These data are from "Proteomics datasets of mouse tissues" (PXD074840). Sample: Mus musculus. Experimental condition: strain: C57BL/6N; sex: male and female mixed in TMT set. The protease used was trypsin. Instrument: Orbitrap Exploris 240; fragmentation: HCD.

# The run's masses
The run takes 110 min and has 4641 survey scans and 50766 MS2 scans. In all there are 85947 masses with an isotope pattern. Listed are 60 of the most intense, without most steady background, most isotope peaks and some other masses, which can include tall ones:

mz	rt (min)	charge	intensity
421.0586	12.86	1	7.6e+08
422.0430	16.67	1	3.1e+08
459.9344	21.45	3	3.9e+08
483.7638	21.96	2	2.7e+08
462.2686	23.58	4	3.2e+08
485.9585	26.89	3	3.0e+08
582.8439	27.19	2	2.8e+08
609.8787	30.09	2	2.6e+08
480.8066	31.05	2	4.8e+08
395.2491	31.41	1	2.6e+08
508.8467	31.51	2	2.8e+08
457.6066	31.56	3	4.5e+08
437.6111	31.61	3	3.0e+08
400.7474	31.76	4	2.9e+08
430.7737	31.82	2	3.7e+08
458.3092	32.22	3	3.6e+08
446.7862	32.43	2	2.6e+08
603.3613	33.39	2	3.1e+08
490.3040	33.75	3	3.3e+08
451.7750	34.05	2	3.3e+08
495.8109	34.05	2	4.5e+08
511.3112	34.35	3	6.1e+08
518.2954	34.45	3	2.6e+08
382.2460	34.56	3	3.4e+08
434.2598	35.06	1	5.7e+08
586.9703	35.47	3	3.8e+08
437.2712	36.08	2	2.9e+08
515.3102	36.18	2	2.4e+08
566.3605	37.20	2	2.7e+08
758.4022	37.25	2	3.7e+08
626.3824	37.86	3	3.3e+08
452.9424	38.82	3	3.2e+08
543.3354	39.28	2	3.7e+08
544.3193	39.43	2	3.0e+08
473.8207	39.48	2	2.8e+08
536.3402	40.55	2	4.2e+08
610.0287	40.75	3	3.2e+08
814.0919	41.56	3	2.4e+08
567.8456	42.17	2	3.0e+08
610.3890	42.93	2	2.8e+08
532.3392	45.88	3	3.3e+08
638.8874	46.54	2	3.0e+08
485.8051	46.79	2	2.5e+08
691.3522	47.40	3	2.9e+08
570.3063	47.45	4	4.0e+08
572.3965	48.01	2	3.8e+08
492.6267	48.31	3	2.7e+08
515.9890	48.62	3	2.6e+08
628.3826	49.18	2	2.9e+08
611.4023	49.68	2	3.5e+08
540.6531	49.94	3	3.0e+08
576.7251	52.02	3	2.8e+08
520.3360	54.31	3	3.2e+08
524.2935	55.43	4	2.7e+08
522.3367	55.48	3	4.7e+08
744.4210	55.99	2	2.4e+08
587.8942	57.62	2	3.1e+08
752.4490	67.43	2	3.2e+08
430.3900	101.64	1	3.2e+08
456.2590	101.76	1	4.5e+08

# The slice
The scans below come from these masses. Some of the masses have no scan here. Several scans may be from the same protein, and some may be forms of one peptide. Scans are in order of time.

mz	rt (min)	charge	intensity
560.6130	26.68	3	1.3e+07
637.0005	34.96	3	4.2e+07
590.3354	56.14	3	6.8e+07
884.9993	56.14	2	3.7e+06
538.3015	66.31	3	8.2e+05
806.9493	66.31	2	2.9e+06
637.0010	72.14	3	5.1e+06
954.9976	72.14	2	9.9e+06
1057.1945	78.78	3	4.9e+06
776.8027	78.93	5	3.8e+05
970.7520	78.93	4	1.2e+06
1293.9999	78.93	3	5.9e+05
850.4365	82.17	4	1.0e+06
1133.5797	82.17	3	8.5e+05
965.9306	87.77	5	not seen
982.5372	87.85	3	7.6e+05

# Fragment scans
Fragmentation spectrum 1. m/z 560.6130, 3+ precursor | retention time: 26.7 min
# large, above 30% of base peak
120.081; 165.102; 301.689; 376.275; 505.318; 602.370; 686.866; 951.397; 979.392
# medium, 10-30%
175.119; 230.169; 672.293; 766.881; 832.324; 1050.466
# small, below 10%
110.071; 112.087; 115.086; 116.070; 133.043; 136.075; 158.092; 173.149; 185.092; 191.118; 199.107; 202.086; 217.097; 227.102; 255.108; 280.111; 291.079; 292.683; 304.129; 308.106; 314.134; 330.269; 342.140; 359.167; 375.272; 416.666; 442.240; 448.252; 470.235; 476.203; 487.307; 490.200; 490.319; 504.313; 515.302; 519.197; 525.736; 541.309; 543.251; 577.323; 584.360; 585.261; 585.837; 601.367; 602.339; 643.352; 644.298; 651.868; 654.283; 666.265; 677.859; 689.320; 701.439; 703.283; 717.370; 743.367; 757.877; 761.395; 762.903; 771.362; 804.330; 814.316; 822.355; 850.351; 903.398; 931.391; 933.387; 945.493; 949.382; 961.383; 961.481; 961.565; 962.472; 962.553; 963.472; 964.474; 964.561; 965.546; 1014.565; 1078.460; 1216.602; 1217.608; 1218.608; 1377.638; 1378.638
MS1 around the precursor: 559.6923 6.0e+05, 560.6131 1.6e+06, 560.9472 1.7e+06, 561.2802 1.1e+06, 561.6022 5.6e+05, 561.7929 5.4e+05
Assignment: FC(cam)SDRPSEVPEK(tmt)
Estimated probability: 0.99
Ions assigned:
mz,ion
376.275,y1
505.318,y2
602.370,y3
301.689,y3(2+)
701.439,y4
1014.565,y7
585.837,y8(2+)
643.352,y9(2+)
686.866,y10(2+)
766.881,y11(2+)
308.106,b2
666.265,b5
850.351,b7
979.392,b8
490.200,b8(2+)
1078.460,b9
487.307,y2-H2O
584.360,y3-H2O
292.683,y3-H2O(2+)
577.323,y8-NH3(2+)
677.859,y10-H2O(2+)
757.877,y11-H2O(2+)
961.383,b8-H2O
280.111,a2
822.355,a7
951.397,a8
1050.466,a9
185.092,int PS
199.107,int PE-CO
227.102,int PE
314.134,int PSE
359.167,int SDR
470.235,int RPSE
519.197,int C(cam)SDR
112.087,immonium R-NH3
120.081,immonium F
133.043,immonium C(cam)
230.169,whole tag

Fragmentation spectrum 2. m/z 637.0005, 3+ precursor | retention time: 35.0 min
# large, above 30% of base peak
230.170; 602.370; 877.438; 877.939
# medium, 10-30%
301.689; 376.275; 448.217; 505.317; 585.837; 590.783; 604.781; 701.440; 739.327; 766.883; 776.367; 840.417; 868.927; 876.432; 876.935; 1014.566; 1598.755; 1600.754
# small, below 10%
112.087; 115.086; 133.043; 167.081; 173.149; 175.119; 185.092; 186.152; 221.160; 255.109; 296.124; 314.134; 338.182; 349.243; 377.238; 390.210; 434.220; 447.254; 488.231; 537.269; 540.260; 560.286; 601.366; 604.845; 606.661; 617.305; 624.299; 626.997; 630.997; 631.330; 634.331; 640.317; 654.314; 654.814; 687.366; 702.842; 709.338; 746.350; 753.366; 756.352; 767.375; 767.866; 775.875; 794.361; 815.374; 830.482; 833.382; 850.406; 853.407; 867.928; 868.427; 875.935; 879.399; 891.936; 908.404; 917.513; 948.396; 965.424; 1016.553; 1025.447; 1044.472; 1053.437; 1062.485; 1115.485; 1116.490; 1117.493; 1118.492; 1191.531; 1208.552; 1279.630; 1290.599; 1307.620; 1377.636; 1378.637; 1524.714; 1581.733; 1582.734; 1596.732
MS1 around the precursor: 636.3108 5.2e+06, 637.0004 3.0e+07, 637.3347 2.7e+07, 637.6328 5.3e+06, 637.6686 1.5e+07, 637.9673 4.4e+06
Relative to scan 1, the neutral mass is about 229.16 Da heavier. Recurring here: scan 1's y1, y2, y3, y3(2+), y4, y7, y8(2+) and y11(2+). Moved by the same mass, divided by the ion's charge: scan 1's b2 to 537.269, b8 to 1208.552, b8(2+) to 604.781, b9 to 1307.620.
Assignment: (tmt)-FC(cam)SDRPSEVPEK(tmt)
Estimated probability: 0.99
Ions assigned:
mz,ion
376.275,y1
505.317,y2
602.370,y3
301.689,y3(2+)
701.440,y4
830.482,y5
917.513,y6
1014.566,y7
585.837,y8(2+)
766.883,y11(2+)
377.238,b1
537.269,b2
624.299,b3
739.327,b4
448.217,b5(2+)
540.260,b7(2+)
1208.552,b8
604.781,b8(2+)
1307.620,b9
654.314,b9(2+)
702.842,b10(2+)
488.231,b6-NH3(2+)
1062.485,b7-NH3
1191.531,b8-NH3
1290.599,b9-NH3
349.243,a1
1279.630,a9
630.997,prec-H2O(3+)
631.330,prec-NH3(3+)
296.124,int PSE-H2O
314.134,int PSE
112.087,immonium R-NH3
133.043,immonium C(cam)
230.170,whole tag
654.814,b9(2+) iso1
Probably mixed in: (tmt)-AGSDGESIGNC(cam)PFSQR, charge 3, m/z 637.63; its peaks: y1 175.119, y3 390.210, b4 560.286, b5 617.305, y5 634.331, b6 746.350, y6 794.361, b7 833.382, y7 908.404, y8 965.424

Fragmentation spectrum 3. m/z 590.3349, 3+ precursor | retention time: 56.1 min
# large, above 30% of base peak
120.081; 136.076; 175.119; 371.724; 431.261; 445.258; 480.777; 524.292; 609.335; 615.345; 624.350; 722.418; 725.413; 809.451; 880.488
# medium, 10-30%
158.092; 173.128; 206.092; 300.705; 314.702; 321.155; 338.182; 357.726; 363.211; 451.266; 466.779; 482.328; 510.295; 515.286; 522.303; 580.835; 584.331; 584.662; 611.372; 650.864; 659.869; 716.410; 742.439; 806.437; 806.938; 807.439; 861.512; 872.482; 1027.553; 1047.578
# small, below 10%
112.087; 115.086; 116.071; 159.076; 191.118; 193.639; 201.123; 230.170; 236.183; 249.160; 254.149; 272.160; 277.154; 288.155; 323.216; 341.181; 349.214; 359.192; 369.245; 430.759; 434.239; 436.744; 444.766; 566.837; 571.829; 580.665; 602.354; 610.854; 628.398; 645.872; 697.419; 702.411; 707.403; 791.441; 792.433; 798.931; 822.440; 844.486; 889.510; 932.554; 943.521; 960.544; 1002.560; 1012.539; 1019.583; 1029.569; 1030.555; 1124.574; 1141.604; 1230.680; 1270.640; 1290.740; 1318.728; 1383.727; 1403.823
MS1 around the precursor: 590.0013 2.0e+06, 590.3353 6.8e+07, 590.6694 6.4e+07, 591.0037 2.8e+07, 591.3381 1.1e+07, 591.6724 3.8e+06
Assignment: (tmt)-RLENFASLSALYR
Estimated probability: 0.99
Ions assigned:
mz,ion
175.119,y1
338.182,y2
451.266,y3
522.303,y4
609.335,y5
722.418,y6
809.451,y7
880.488,y8
1027.553,y9
1141.604,y10
1270.640,y11
1383.727,y12
193.639,b1(2+)
628.398,b3
314.702,b3(2+)
742.439,b4
371.724,b4(2+)
889.510,b5
445.258,b5(2+)
960.544,b6
480.777,b6(2+)
1047.578,b7
524.292,b7(2+)
580.835,b8(2+)
624.350,b9(2+)
1318.728,b10
659.869,b10(2+)
716.410,b11(2+)
158.092,y1-NH3
321.155,y2-NH3
434.239,y3-NH3
791.441,y7-H2O
1124.574,y10-NH3
482.328,b2-NH3
611.372,b3-NH3
725.413,b4-NH3
363.211,b4-NH3(2+)
872.482,b5-NH3
436.744,b5-NH3(2+)
943.521,b6-NH3
1029.569,b7-H2O
1030.555,b7-NH3
515.286,b7-H2O(2+)
571.829,b8-H2O(2+)
615.345,b9-H2O(2+)
650.864,b10-H2O(2+)
707.403,b11-H2O(2+)
861.512,a5
932.554,a6
1019.583,a7
1290.740,a10
584.331,prec-H2O(3+)
584.662,prec-NH3(3+)
159.076,int AS
173.128,int SL-CO
201.123,int SL
249.160,int LY-CO
254.149,int ASL-H2O
272.160,int ASL
277.154,int LY
288.155,int SLS
359.192,int ASLS
112.087,immonium R-NH3
120.081,immonium F
136.076,immonium Y
230.170,whole tag

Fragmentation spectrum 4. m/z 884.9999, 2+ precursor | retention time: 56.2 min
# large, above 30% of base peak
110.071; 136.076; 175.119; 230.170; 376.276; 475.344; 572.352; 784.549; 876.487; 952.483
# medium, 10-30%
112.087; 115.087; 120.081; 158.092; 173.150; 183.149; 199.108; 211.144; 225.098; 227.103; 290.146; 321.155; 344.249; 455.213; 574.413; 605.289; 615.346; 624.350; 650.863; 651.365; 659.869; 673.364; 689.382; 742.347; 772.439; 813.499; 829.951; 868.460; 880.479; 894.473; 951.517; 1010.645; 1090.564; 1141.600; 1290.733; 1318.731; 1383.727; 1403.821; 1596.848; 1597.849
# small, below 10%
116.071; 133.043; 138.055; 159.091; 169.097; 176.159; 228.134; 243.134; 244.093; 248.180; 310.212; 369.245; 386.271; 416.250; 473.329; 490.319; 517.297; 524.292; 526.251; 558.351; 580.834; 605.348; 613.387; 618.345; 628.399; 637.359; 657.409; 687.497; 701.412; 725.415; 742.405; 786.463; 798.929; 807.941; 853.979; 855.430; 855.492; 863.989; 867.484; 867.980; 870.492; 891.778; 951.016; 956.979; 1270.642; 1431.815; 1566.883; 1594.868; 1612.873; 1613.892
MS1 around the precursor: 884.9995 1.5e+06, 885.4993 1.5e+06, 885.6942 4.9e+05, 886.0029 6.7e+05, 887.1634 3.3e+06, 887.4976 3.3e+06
The same neutral mass as scan 3, in a different charge state and at about the same time. Shared peaks include scan 3's b8(2+), b9(2+), b10, b10(2+), y1, y10, y11 and y12.
Assignment: (tmt)-RLENFASLSALYR
Estimated probability: 0.99
Ions assigned:
mz,ion
175.119,y1
1141.600,y10
1270.642,y11
1383.727,y12
386.271,b1
628.399,b3
524.292,b7(2+)
580.834,b8(2+)
624.350,b9(2+)
1318.731,b10
659.869,b10(2+)
1431.815,b11
1594.868,b12
158.092,y1-NH3
321.155,y2-NH3
725.415,b4-NH3
615.346,b9-H2O(2+)
650.863,b10-H2O(2+)
1290.733,a10
1403.821,a11
1566.883,a12
876.487,prec-NH3(2+)
112.087,immonium R-NH3
120.081,immonium F
136.076,immonium Y
230.170,whole tag
651.365,b10-H2O(2+) iso1
Probably mixed in: (tmt)-WTTAPK(tmt)PTMADELYDQNYPIHSVEDR, charge 4, m/z 884.69; its peaks: y2 290.146, b2 517.297, y5 605.289, b3 618.345, b4 689.382, y6 742.347, y7 855.430, y8 952.483

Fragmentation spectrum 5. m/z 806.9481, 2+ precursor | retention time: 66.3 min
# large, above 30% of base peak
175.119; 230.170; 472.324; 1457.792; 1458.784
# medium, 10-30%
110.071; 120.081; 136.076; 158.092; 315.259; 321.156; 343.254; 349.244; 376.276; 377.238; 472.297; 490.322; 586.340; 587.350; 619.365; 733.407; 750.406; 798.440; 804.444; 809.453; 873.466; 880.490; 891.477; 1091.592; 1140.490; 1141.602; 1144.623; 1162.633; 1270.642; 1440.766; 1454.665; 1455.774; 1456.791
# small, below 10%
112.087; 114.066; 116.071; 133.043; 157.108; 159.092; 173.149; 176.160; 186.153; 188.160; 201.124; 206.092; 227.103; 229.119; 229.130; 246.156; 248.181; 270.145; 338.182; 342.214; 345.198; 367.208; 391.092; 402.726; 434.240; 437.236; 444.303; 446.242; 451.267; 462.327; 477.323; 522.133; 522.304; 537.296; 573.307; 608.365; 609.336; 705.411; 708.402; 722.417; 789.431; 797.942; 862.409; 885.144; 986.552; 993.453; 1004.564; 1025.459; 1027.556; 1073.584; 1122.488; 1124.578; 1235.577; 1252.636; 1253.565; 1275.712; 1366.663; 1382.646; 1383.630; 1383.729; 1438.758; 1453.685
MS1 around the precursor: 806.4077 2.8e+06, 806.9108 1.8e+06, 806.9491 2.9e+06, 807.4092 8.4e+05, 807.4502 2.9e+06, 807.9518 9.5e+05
Against scan 3, the neutral mass is about 156.10 Da lighter. Shared peaks include that scan's y4, y5, y6, y7, y8, y9, y10 and y11. Shifted by that mass: that scan's b3 to 472.297 (b2 here), b4 to 586.340 (b3 here), b5 to 733.407 (b4 here), b6 to 804.444 (b5 here), b7 to 891.477 (b6 here).
Assignment: (tmt)-LENFASLSALYR
Estimated probability: 0.99
Ions assigned:
mz,ion
175.119,y1
338.182,y2
451.267,y3
522.304,y4
609.336,y5
722.417,y6
809.453,y7
880.490,y8
1027.556,y9
1141.602,y10
1270.642,y11
343.254,b1
472.297,b2
586.340,b3
733.407,b4
804.444,b5
891.477,b6
1004.564,b7
1091.592,b8
1162.633,b9
1275.712,b10
157.108,y1-H2O
158.092,y1-NH3
321.156,y2-NH3
434.240,y3-NH3
1124.578,y10-NH3
1252.636,y11-H2O
873.466,b6-H2O
986.552,b7-H2O
1073.584,b8-H2O
1144.623,b9-H2O
315.259,a1
444.303,a2
705.411,a4
797.942,prec-H2O(2+)
798.440,prec-NH3(2+)
201.124,int SL
112.087,immonium R-NH3
120.081,immonium F
136.076,immonium Y
230.170,whole tag
Probably mixed in: (tmt)-FLEMC(cam)DDLLAR, charge 2, m/z 806.41; its peaks: y2 246.156, y4 472.324, b2 490.322, y5 587.350, b3 619.365, b4 750.406, y7 862.409, y8 993.453, b6 1025.459, y9 1122.488, b7 1140.490, y10 1235.577, b9 1366.663

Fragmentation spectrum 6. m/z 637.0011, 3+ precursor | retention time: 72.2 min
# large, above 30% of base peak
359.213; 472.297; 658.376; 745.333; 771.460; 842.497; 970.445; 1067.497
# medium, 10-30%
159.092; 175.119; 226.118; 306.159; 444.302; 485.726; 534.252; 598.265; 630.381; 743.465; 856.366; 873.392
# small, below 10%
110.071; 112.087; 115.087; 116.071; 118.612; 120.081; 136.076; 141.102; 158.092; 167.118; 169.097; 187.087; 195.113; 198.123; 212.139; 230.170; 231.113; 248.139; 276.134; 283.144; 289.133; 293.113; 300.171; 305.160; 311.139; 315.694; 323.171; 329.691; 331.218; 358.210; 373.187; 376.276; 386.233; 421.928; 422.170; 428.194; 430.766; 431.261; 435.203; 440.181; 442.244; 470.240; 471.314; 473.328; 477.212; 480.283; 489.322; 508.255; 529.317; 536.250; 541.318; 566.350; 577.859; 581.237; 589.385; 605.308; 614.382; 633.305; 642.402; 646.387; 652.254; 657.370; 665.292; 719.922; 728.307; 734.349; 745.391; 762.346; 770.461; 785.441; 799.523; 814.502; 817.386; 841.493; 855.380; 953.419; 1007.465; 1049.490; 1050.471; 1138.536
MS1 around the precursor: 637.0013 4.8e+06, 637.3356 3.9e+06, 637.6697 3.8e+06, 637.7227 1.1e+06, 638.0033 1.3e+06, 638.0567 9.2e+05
Assignment: (tmt)-EIWLAPPQFYEMR
Estimated probability: 0.99
Ions assigned:
mz,ion
175.119,y1
306.159,y2
435.203,y3
598.265,y4
745.333,y5
873.392,y6
970.445,y7
485.726,y7(2+)
1067.497,y8
534.252,y8(2+)
1138.536,y9
359.213,b1
472.297,b2
658.376,b3
771.460,b4
842.497,b5
158.092,y1-NH3
289.133,y2-NH3
581.237,y4-NH3
728.307,y5-NH3
855.380,y6-H2O
856.366,y6-NH3
428.194,y6-H2O(2+)
953.419,y7-NH3
477.212,y7-NH3(2+)
1049.490,y8-H2O
1050.471,y8-NH3
331.218,a1
444.302,a2
630.381,a3
743.465,a4
814.502,a5
141.102,int AP-CO
167.118,int PP-CO
169.097,int AP
195.113,int PP
198.123,int PQ-CO
226.118,int PQ
248.139,int QF-CO
276.134,int QF
283.144,int FY-CO
293.113,int YE
300.171,int IW
311.139,int FY
323.171,int PPQ
373.187,int PQF
422.170,int FYE-H2O
440.181,int FYE
470.240,int PPQF
536.250,int PQFY
633.305,int PPQFY
665.292,int PQFYE
762.346,int PPQFYE
112.087,immonium R-NH3
120.081,immonium F
136.076,immonium Y
159.092,immonium W
230.170,whole tag

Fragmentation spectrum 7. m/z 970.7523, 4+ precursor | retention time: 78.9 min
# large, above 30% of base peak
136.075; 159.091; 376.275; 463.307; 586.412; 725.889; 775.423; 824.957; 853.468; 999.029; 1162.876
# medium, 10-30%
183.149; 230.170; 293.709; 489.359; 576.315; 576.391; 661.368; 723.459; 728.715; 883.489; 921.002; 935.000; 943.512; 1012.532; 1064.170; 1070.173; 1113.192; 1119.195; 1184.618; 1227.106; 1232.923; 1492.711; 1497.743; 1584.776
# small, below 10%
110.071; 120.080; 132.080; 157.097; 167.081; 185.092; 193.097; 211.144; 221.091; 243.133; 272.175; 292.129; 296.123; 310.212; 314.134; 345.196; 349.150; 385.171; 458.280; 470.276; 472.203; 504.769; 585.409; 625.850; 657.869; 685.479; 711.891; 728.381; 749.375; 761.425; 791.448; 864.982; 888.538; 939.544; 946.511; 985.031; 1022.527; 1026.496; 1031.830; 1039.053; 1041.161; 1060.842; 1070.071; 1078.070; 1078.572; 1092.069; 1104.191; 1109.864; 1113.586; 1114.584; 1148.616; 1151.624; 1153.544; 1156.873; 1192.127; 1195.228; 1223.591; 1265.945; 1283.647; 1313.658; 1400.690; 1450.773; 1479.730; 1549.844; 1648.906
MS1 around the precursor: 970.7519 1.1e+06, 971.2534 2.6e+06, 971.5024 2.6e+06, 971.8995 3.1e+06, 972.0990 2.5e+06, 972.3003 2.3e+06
Assignment: (tmt)-DIPRVEPDVAEVVGYQWLSPSEATEC(cam)FLSK(tmt)
Estimated probability: 0.99
Ions assigned:
mz,ion
376.275,y1
463.307,y2
576.391,y3
723.459,y4
883.489,y5
1012.532,y6
1113.586,y7
1184.618,y8
1313.658,y9
1400.690,y10
1497.743,y11
749.375,y11(2+)
1584.776,y12
345.196,b1
458.280,b2
939.544,b6
470.276,b6(2+)
1151.624,b8
576.315,b8(2+)
625.850,b9(2+)
661.368,b10(2+)
1450.773,b11
725.889,b11(2+)
1549.844,b12
775.423,b12(2+)
1648.906,b13
824.957,b13(2+)
853.468,b14(2+)
935.000,b15(2+)
999.029,b16(2+)
1092.069,b17(2+)
1148.616,b18(2+)
1192.127,b19(2+)
1479.730,y11-H2O
157.097,int VG
167.081,int SP-H2O
183.149,int IP-CO
185.092,int SP
193.097,int GY-CO
211.144,int IP
221.091,int GY
292.129,int YQ
296.123,int PSE-H2O
314.134,int PSE
349.150,int GYQ
385.171,int PSEA
120.080,immonium F
136.075,immonium Y
159.091,immonium W
230.170,whole tag
1114.584,y7 iso1

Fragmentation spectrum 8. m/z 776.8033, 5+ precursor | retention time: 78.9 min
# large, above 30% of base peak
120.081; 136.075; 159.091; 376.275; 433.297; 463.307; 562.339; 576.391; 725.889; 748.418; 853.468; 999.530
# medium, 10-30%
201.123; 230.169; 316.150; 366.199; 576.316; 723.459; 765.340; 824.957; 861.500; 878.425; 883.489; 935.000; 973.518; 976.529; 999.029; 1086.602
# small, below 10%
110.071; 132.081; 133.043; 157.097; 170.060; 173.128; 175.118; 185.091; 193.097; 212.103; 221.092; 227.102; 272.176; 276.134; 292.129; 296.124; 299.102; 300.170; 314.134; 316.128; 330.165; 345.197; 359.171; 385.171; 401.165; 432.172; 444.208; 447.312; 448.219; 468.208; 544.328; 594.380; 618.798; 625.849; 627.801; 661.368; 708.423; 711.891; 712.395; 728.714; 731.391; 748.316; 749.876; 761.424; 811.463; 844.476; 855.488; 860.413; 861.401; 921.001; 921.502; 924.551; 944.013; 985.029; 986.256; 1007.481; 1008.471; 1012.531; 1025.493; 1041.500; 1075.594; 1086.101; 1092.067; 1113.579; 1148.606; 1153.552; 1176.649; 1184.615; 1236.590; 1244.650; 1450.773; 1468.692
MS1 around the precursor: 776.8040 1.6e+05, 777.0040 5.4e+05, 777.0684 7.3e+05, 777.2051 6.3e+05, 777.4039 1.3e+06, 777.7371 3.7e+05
Same neutral mass as scan 7, at another charge and at about the same time. Shared peaks include scan 7's y1, y2, y3, y4, y5, y6, y7 and y8.
Assignment: (tmt)-DIPRVEPDVAEVVGYQWLSPSEATEC(cam)FLSK(tmt)
Estimated probability: 0.99
Ions assigned:
mz,ion
376.275,y1
463.307,y2
576.391,y3
723.459,y4
883.489,y5
1012.531,y6
1113.579,y7
1184.615,y8
345.197,b1
576.316,b8(2+)
625.849,b9(2+)
661.368,b10(2+)
1450.773,b11
725.889,b11(2+)
824.957,b13(2+)
853.468,b14(2+)
935.000,b15(2+)
999.029,b16(2+)
1092.067,b17(2+)
1148.606,b18(2+)
157.097,int VG
173.128,int LS-CO
185.091,int SP
193.097,int GY-CO
201.123,int LS
221.092,int GY
227.102,int EP
272.176,int WL-CO
292.129,int YQ
296.124,int PSE-H2O
300.170,int WL
314.134,int PSE
385.171,int PSEA
401.165,int SPSE
448.219,int VGYQ
120.081,immonium F
133.043,immonium C(cam)
136.075,immonium Y
159.091,immonium W
230.169,whole tag
999.530,b16(2+) iso1

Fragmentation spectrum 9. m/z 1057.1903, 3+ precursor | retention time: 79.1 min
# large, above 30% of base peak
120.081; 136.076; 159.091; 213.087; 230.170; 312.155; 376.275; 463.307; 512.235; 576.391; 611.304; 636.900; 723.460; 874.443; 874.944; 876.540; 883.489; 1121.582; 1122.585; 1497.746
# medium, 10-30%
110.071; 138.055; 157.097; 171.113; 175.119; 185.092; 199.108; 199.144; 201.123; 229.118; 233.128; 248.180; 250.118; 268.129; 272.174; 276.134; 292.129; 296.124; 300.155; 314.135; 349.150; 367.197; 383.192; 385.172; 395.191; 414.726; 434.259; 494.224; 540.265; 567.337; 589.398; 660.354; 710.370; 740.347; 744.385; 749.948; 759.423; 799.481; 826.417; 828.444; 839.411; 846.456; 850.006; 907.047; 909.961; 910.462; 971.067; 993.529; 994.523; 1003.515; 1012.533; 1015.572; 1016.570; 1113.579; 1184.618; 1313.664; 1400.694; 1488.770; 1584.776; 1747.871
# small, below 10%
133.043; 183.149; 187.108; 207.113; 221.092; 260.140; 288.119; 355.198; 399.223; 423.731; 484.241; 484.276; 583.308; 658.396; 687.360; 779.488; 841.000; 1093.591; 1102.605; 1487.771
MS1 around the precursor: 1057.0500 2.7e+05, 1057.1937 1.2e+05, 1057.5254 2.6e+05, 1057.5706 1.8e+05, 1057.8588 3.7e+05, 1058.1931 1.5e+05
Against scan 7, this peptide measures about 710.43 Da lighter. Shared peaks include that scan's y5, y6, y7, y8, y9, y10, y11 and y12. Moved by the same mass: scan 7's b6 to 229.118 (b2 here), b11 to 740.347 (b7 here), b12 to 839.411 (b8 here).
Assignment: VEPDVAEVVGYQWLSPSEATEC(cam)FLSK(tmt)
Estimated probability: 0.99
Ions assigned:
mz,ion
376.275,y1
463.307,y2
576.391,y3
723.460,y4
883.489,y5
1012.533,y6
1113.579,y7
1184.618,y8
1313.664,y9
1400.694,y10
1497.746,y11
1584.776,y12
229.118,b2
540.265,b5
611.304,b6
740.347,b7
839.411,b8
994.523,y6-H2O
201.123,a2
583.308,a6
288.119,int SEA
296.124,int PSE-H2O
300.155,int VAE
312.155,int PDV
314.135,int PSE
349.150,int GYQ
383.192,int PDVA
385.172,int PSEA
399.223,int VAEV
512.235,int PDVAE
120.081,immonium F
133.043,immonium C(cam)
136.076,immonium Y
159.091,immonium W
230.170,whole tag

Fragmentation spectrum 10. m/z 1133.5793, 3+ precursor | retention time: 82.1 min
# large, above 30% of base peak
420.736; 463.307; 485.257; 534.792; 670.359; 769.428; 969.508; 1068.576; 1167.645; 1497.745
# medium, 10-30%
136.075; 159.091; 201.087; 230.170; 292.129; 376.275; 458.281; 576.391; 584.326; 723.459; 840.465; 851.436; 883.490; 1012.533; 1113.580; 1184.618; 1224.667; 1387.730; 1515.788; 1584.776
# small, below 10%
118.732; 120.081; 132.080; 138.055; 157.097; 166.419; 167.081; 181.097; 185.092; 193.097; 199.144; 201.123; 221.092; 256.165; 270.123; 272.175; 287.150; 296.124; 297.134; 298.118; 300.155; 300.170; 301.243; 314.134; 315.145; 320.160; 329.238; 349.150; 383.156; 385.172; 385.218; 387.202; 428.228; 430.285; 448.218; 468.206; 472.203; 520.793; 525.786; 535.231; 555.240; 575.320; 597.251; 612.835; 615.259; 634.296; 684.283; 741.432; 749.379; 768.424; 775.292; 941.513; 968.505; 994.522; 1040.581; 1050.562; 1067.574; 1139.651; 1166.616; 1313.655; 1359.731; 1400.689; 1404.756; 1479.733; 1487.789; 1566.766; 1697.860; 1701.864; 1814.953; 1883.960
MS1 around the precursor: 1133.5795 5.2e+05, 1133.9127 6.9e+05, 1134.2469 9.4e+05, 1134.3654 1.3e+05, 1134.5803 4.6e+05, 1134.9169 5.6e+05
Against scan 9, the neutral mass is about 229.17 Da heavier. Shared peaks include scan 9's y5, y6, y7, y8, y9, y10, y11 and y12. Shifted by that mass: scan 9's b2 to 458.281, b5 to 769.428, b6 to 840.465, b7 to 969.508, b8 to 1068.576.
Assignment: (tmt)-VEPDVAEVVGYQWLSPSEATEC(cam)FLSK(tmt)
Estimated probability: 0.99
Ions assigned:
mz,ion
376.275,y1
463.307,y2
576.391,y3
723.459,y4
883.490,y5
1012.533,y6
1113.580,y7
1184.618,y8
1313.655,y9
1400.689,y10
1497.745,y11
749.379,y11(2+)
1584.776,y12
1697.860,y13
329.238,b1
458.281,b2
670.359,b4
769.428,b5
840.465,b6
969.508,b7
1068.576,b8
1167.645,b9
1224.667,b10
1387.730,b11
1515.788,b12
1701.864,b13
1814.953,b14
994.522,y6-H2O
1166.616,y8-H2O
1479.733,y11-H2O
1566.766,y12-H2O
1050.562,b8-H2O
301.243,a1
430.285,a2
741.432,a5
941.513,a7
1040.581,a8
1139.651,a9
1359.731,a11
1487.789,a12
157.097,int VG
167.081,int SP-H2O
185.092,int SP
193.097,int GY-CO
199.144,int VV
201.087,int AE
201.123,int LS
221.092,int GY
256.165,int VVG
272.175,int WL-CO
287.150,int QW-CO
292.129,int YQ
296.124,int PSE-H2O
300.155,int VAE
300.170,int WL
314.134,int PSE
315.145,int QW
320.160,int VGY
349.150,int GYQ
385.172,int PSEA
387.202,int WLS
428.228,int QWL
448.218,int VGYQ
535.231,int GYQW
615.259,int PSEATE
120.081,immonium F
136.075,immonium Y
159.091,immonium W
230.170,whole tag

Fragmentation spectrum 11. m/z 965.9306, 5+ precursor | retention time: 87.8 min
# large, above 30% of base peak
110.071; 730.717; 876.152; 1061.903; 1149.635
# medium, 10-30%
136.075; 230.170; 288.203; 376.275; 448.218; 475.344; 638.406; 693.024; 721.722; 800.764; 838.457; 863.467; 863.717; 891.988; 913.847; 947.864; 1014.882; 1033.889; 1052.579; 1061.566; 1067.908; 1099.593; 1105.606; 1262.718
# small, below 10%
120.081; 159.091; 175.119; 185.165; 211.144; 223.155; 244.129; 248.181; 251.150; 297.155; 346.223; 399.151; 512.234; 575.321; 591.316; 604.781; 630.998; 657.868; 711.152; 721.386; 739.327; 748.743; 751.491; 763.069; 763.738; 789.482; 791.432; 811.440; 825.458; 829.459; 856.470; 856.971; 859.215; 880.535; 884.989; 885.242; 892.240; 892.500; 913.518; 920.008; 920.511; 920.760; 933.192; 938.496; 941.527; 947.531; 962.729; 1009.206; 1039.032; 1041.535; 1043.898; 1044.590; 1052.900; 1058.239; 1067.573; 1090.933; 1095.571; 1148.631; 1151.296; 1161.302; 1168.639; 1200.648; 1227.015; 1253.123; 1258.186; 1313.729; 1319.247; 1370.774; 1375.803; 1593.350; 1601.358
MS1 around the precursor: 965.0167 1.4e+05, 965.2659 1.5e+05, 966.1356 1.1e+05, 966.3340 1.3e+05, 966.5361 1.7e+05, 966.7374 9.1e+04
Relative to scan 2, this peptide measures about 2916.64 Da heavier. The peaks in common include scan 2's b4, b5(2+), b8(2+) and y1.
Assignment: (tmt)-FC(cam)SDRPSEVPEK(tmt)WLPIILLTSDGTIHLLPGDELYVK(tmt)
Estimated probability: 0.99
Ions assigned:
mz,ion
376.275,y1
475.344,y2
638.406,y3
751.491,y4
880.535,y5
1052.579,y7
1149.635,y8
575.321,y8(2+)
1262.718,y9
1375.803,y10
739.327,b4
448.218,b5(2+)
604.781,b8(2+)
630.998,b12(3+)
1039.032,b13(2+)
693.024,b13(3+)
1095.571,b14(2+)
730.717,b14(3+)
763.069,b15(3+)
1200.648,b16(2+)
800.764,b16(3+)
838.457,b17(3+)
1313.729,b18(2+)
876.152,b18(3+)
913.847,b19(3+)
947.531,b20(3+)
1014.882,b22(3+)
1033.889,b23(3+)
1067.573,b24(3+)
1148.631,y19-NH3(2+)
211.144,int LP
223.155,int IH-CO
251.150,int IH
399.151,int PGDE
512.234,int PGDEL
110.071,immonium H
120.081,immonium F
136.075,immonium Y
159.091,immonium W
230.170,whole tag
947.864,b20(3+) iso1
1067.908,b24(3+) iso1

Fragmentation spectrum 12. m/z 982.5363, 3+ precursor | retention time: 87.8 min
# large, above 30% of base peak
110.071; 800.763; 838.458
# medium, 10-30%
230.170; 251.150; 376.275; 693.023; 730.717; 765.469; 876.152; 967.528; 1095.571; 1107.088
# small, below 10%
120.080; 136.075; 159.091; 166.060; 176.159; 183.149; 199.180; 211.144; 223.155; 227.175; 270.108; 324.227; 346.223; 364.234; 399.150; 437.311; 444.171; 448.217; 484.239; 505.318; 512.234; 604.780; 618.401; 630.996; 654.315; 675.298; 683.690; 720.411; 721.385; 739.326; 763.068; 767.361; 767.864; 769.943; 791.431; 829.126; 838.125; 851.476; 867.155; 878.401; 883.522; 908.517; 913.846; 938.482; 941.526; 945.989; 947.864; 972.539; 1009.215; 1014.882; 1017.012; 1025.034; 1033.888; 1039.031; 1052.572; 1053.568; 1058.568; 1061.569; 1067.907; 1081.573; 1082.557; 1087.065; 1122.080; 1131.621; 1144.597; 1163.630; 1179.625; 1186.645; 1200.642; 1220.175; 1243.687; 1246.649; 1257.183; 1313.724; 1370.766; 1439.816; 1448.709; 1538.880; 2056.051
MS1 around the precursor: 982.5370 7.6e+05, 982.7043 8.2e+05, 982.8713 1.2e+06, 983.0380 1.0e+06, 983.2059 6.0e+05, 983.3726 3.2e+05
Compared with scan 2, the neutral mass is about 1036.61 Da heavier. The peaks in common include that scan's b4, b5(2+), b8(2+) and b9(2+).
Assignment: (tmt)-FC(cam)SDRPSEVPEK(tmt)WLPIILLTS
Estimated probability: 0.90
Ions assigned:
mz,ion
739.326,b4
448.217,b5(2+)
604.780,b8(2+)
654.315,b9(2+)
767.361,b11(2+)
945.989,b12(2+)
1039.031,b13(2+)
1095.571,b14(2+)
1200.642,b16(2+)
1257.183,b17(2+)
1313.724,b18(2+)
878.401,b5-NH3
1087.065,b14-NH3(2+)
120.080,immonium F
159.091,immonium W
230.170,whole tag
767.864,b11(2+) iso1

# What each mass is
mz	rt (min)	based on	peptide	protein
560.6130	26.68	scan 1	FC(cam)SDRPSEVPEK(tmt)	Nudt19
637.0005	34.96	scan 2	(tmt)-FC(cam)SDRPSEVPEK(tmt)	Nudt19
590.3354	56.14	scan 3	(tmt)-RLENFASLSALYR	Nudt19
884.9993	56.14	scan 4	(tmt)-RLENFASLSALYR	Nudt19
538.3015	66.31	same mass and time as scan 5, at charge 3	(tmt)-LENFASLSALYR	Nudt19
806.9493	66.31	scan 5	(tmt)-LENFASLSALYR	Nudt19
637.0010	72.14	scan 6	(tmt)-EIWLAPPQFYEMR	Nudt19
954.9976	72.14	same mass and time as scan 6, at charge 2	(tmt)-EIWLAPPQFYEMR	Nudt19
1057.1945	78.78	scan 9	VEPDVAEVVGYQWLSPSEATEC(cam)FLSK(tmt)	Nudt19
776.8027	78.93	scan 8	(tmt)-DIPRVEPDVAEVVGYQWLSPSEATEC(cam)FLSK(tmt)	Nudt19
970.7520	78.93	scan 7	(tmt)-DIPRVEPDVAEVVGYQWLSPSEATEC(cam)FLSK(tmt)	Nudt19
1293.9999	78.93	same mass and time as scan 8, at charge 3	(tmt)-DIPRVEPDVAEVVGYQWLSPSEATEC(cam)FLSK(tmt)	Nudt19
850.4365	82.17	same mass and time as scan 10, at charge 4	(tmt)-VEPDVAEVVGYQWLSPSEATEC(cam)FLSK(tmt)	Nudt19
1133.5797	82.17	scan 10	(tmt)-VEPDVAEVVGYQWLSPSEATEC(cam)FLSK(tmt)	Nudt19
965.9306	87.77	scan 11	(tmt)-FC(cam)SDRPSEVPEK(tmt)WLPIILLTSDGTIHLLPGDELYVK(tmt)	Nudt19
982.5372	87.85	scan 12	(tmt)-FC(cam)SDRPSEVPEK(tmt)WLPIILLTS	Nudt19

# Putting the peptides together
- Scans 1, 2, 3, 4, 5, 6, 7, 8, 9, 10, 11 and 12: 8 peptides of Acyl-coenzyme A diphosphatase NUDT19 (Nudt19, P11930). These scans cover residues 202-293 of its 357 residues.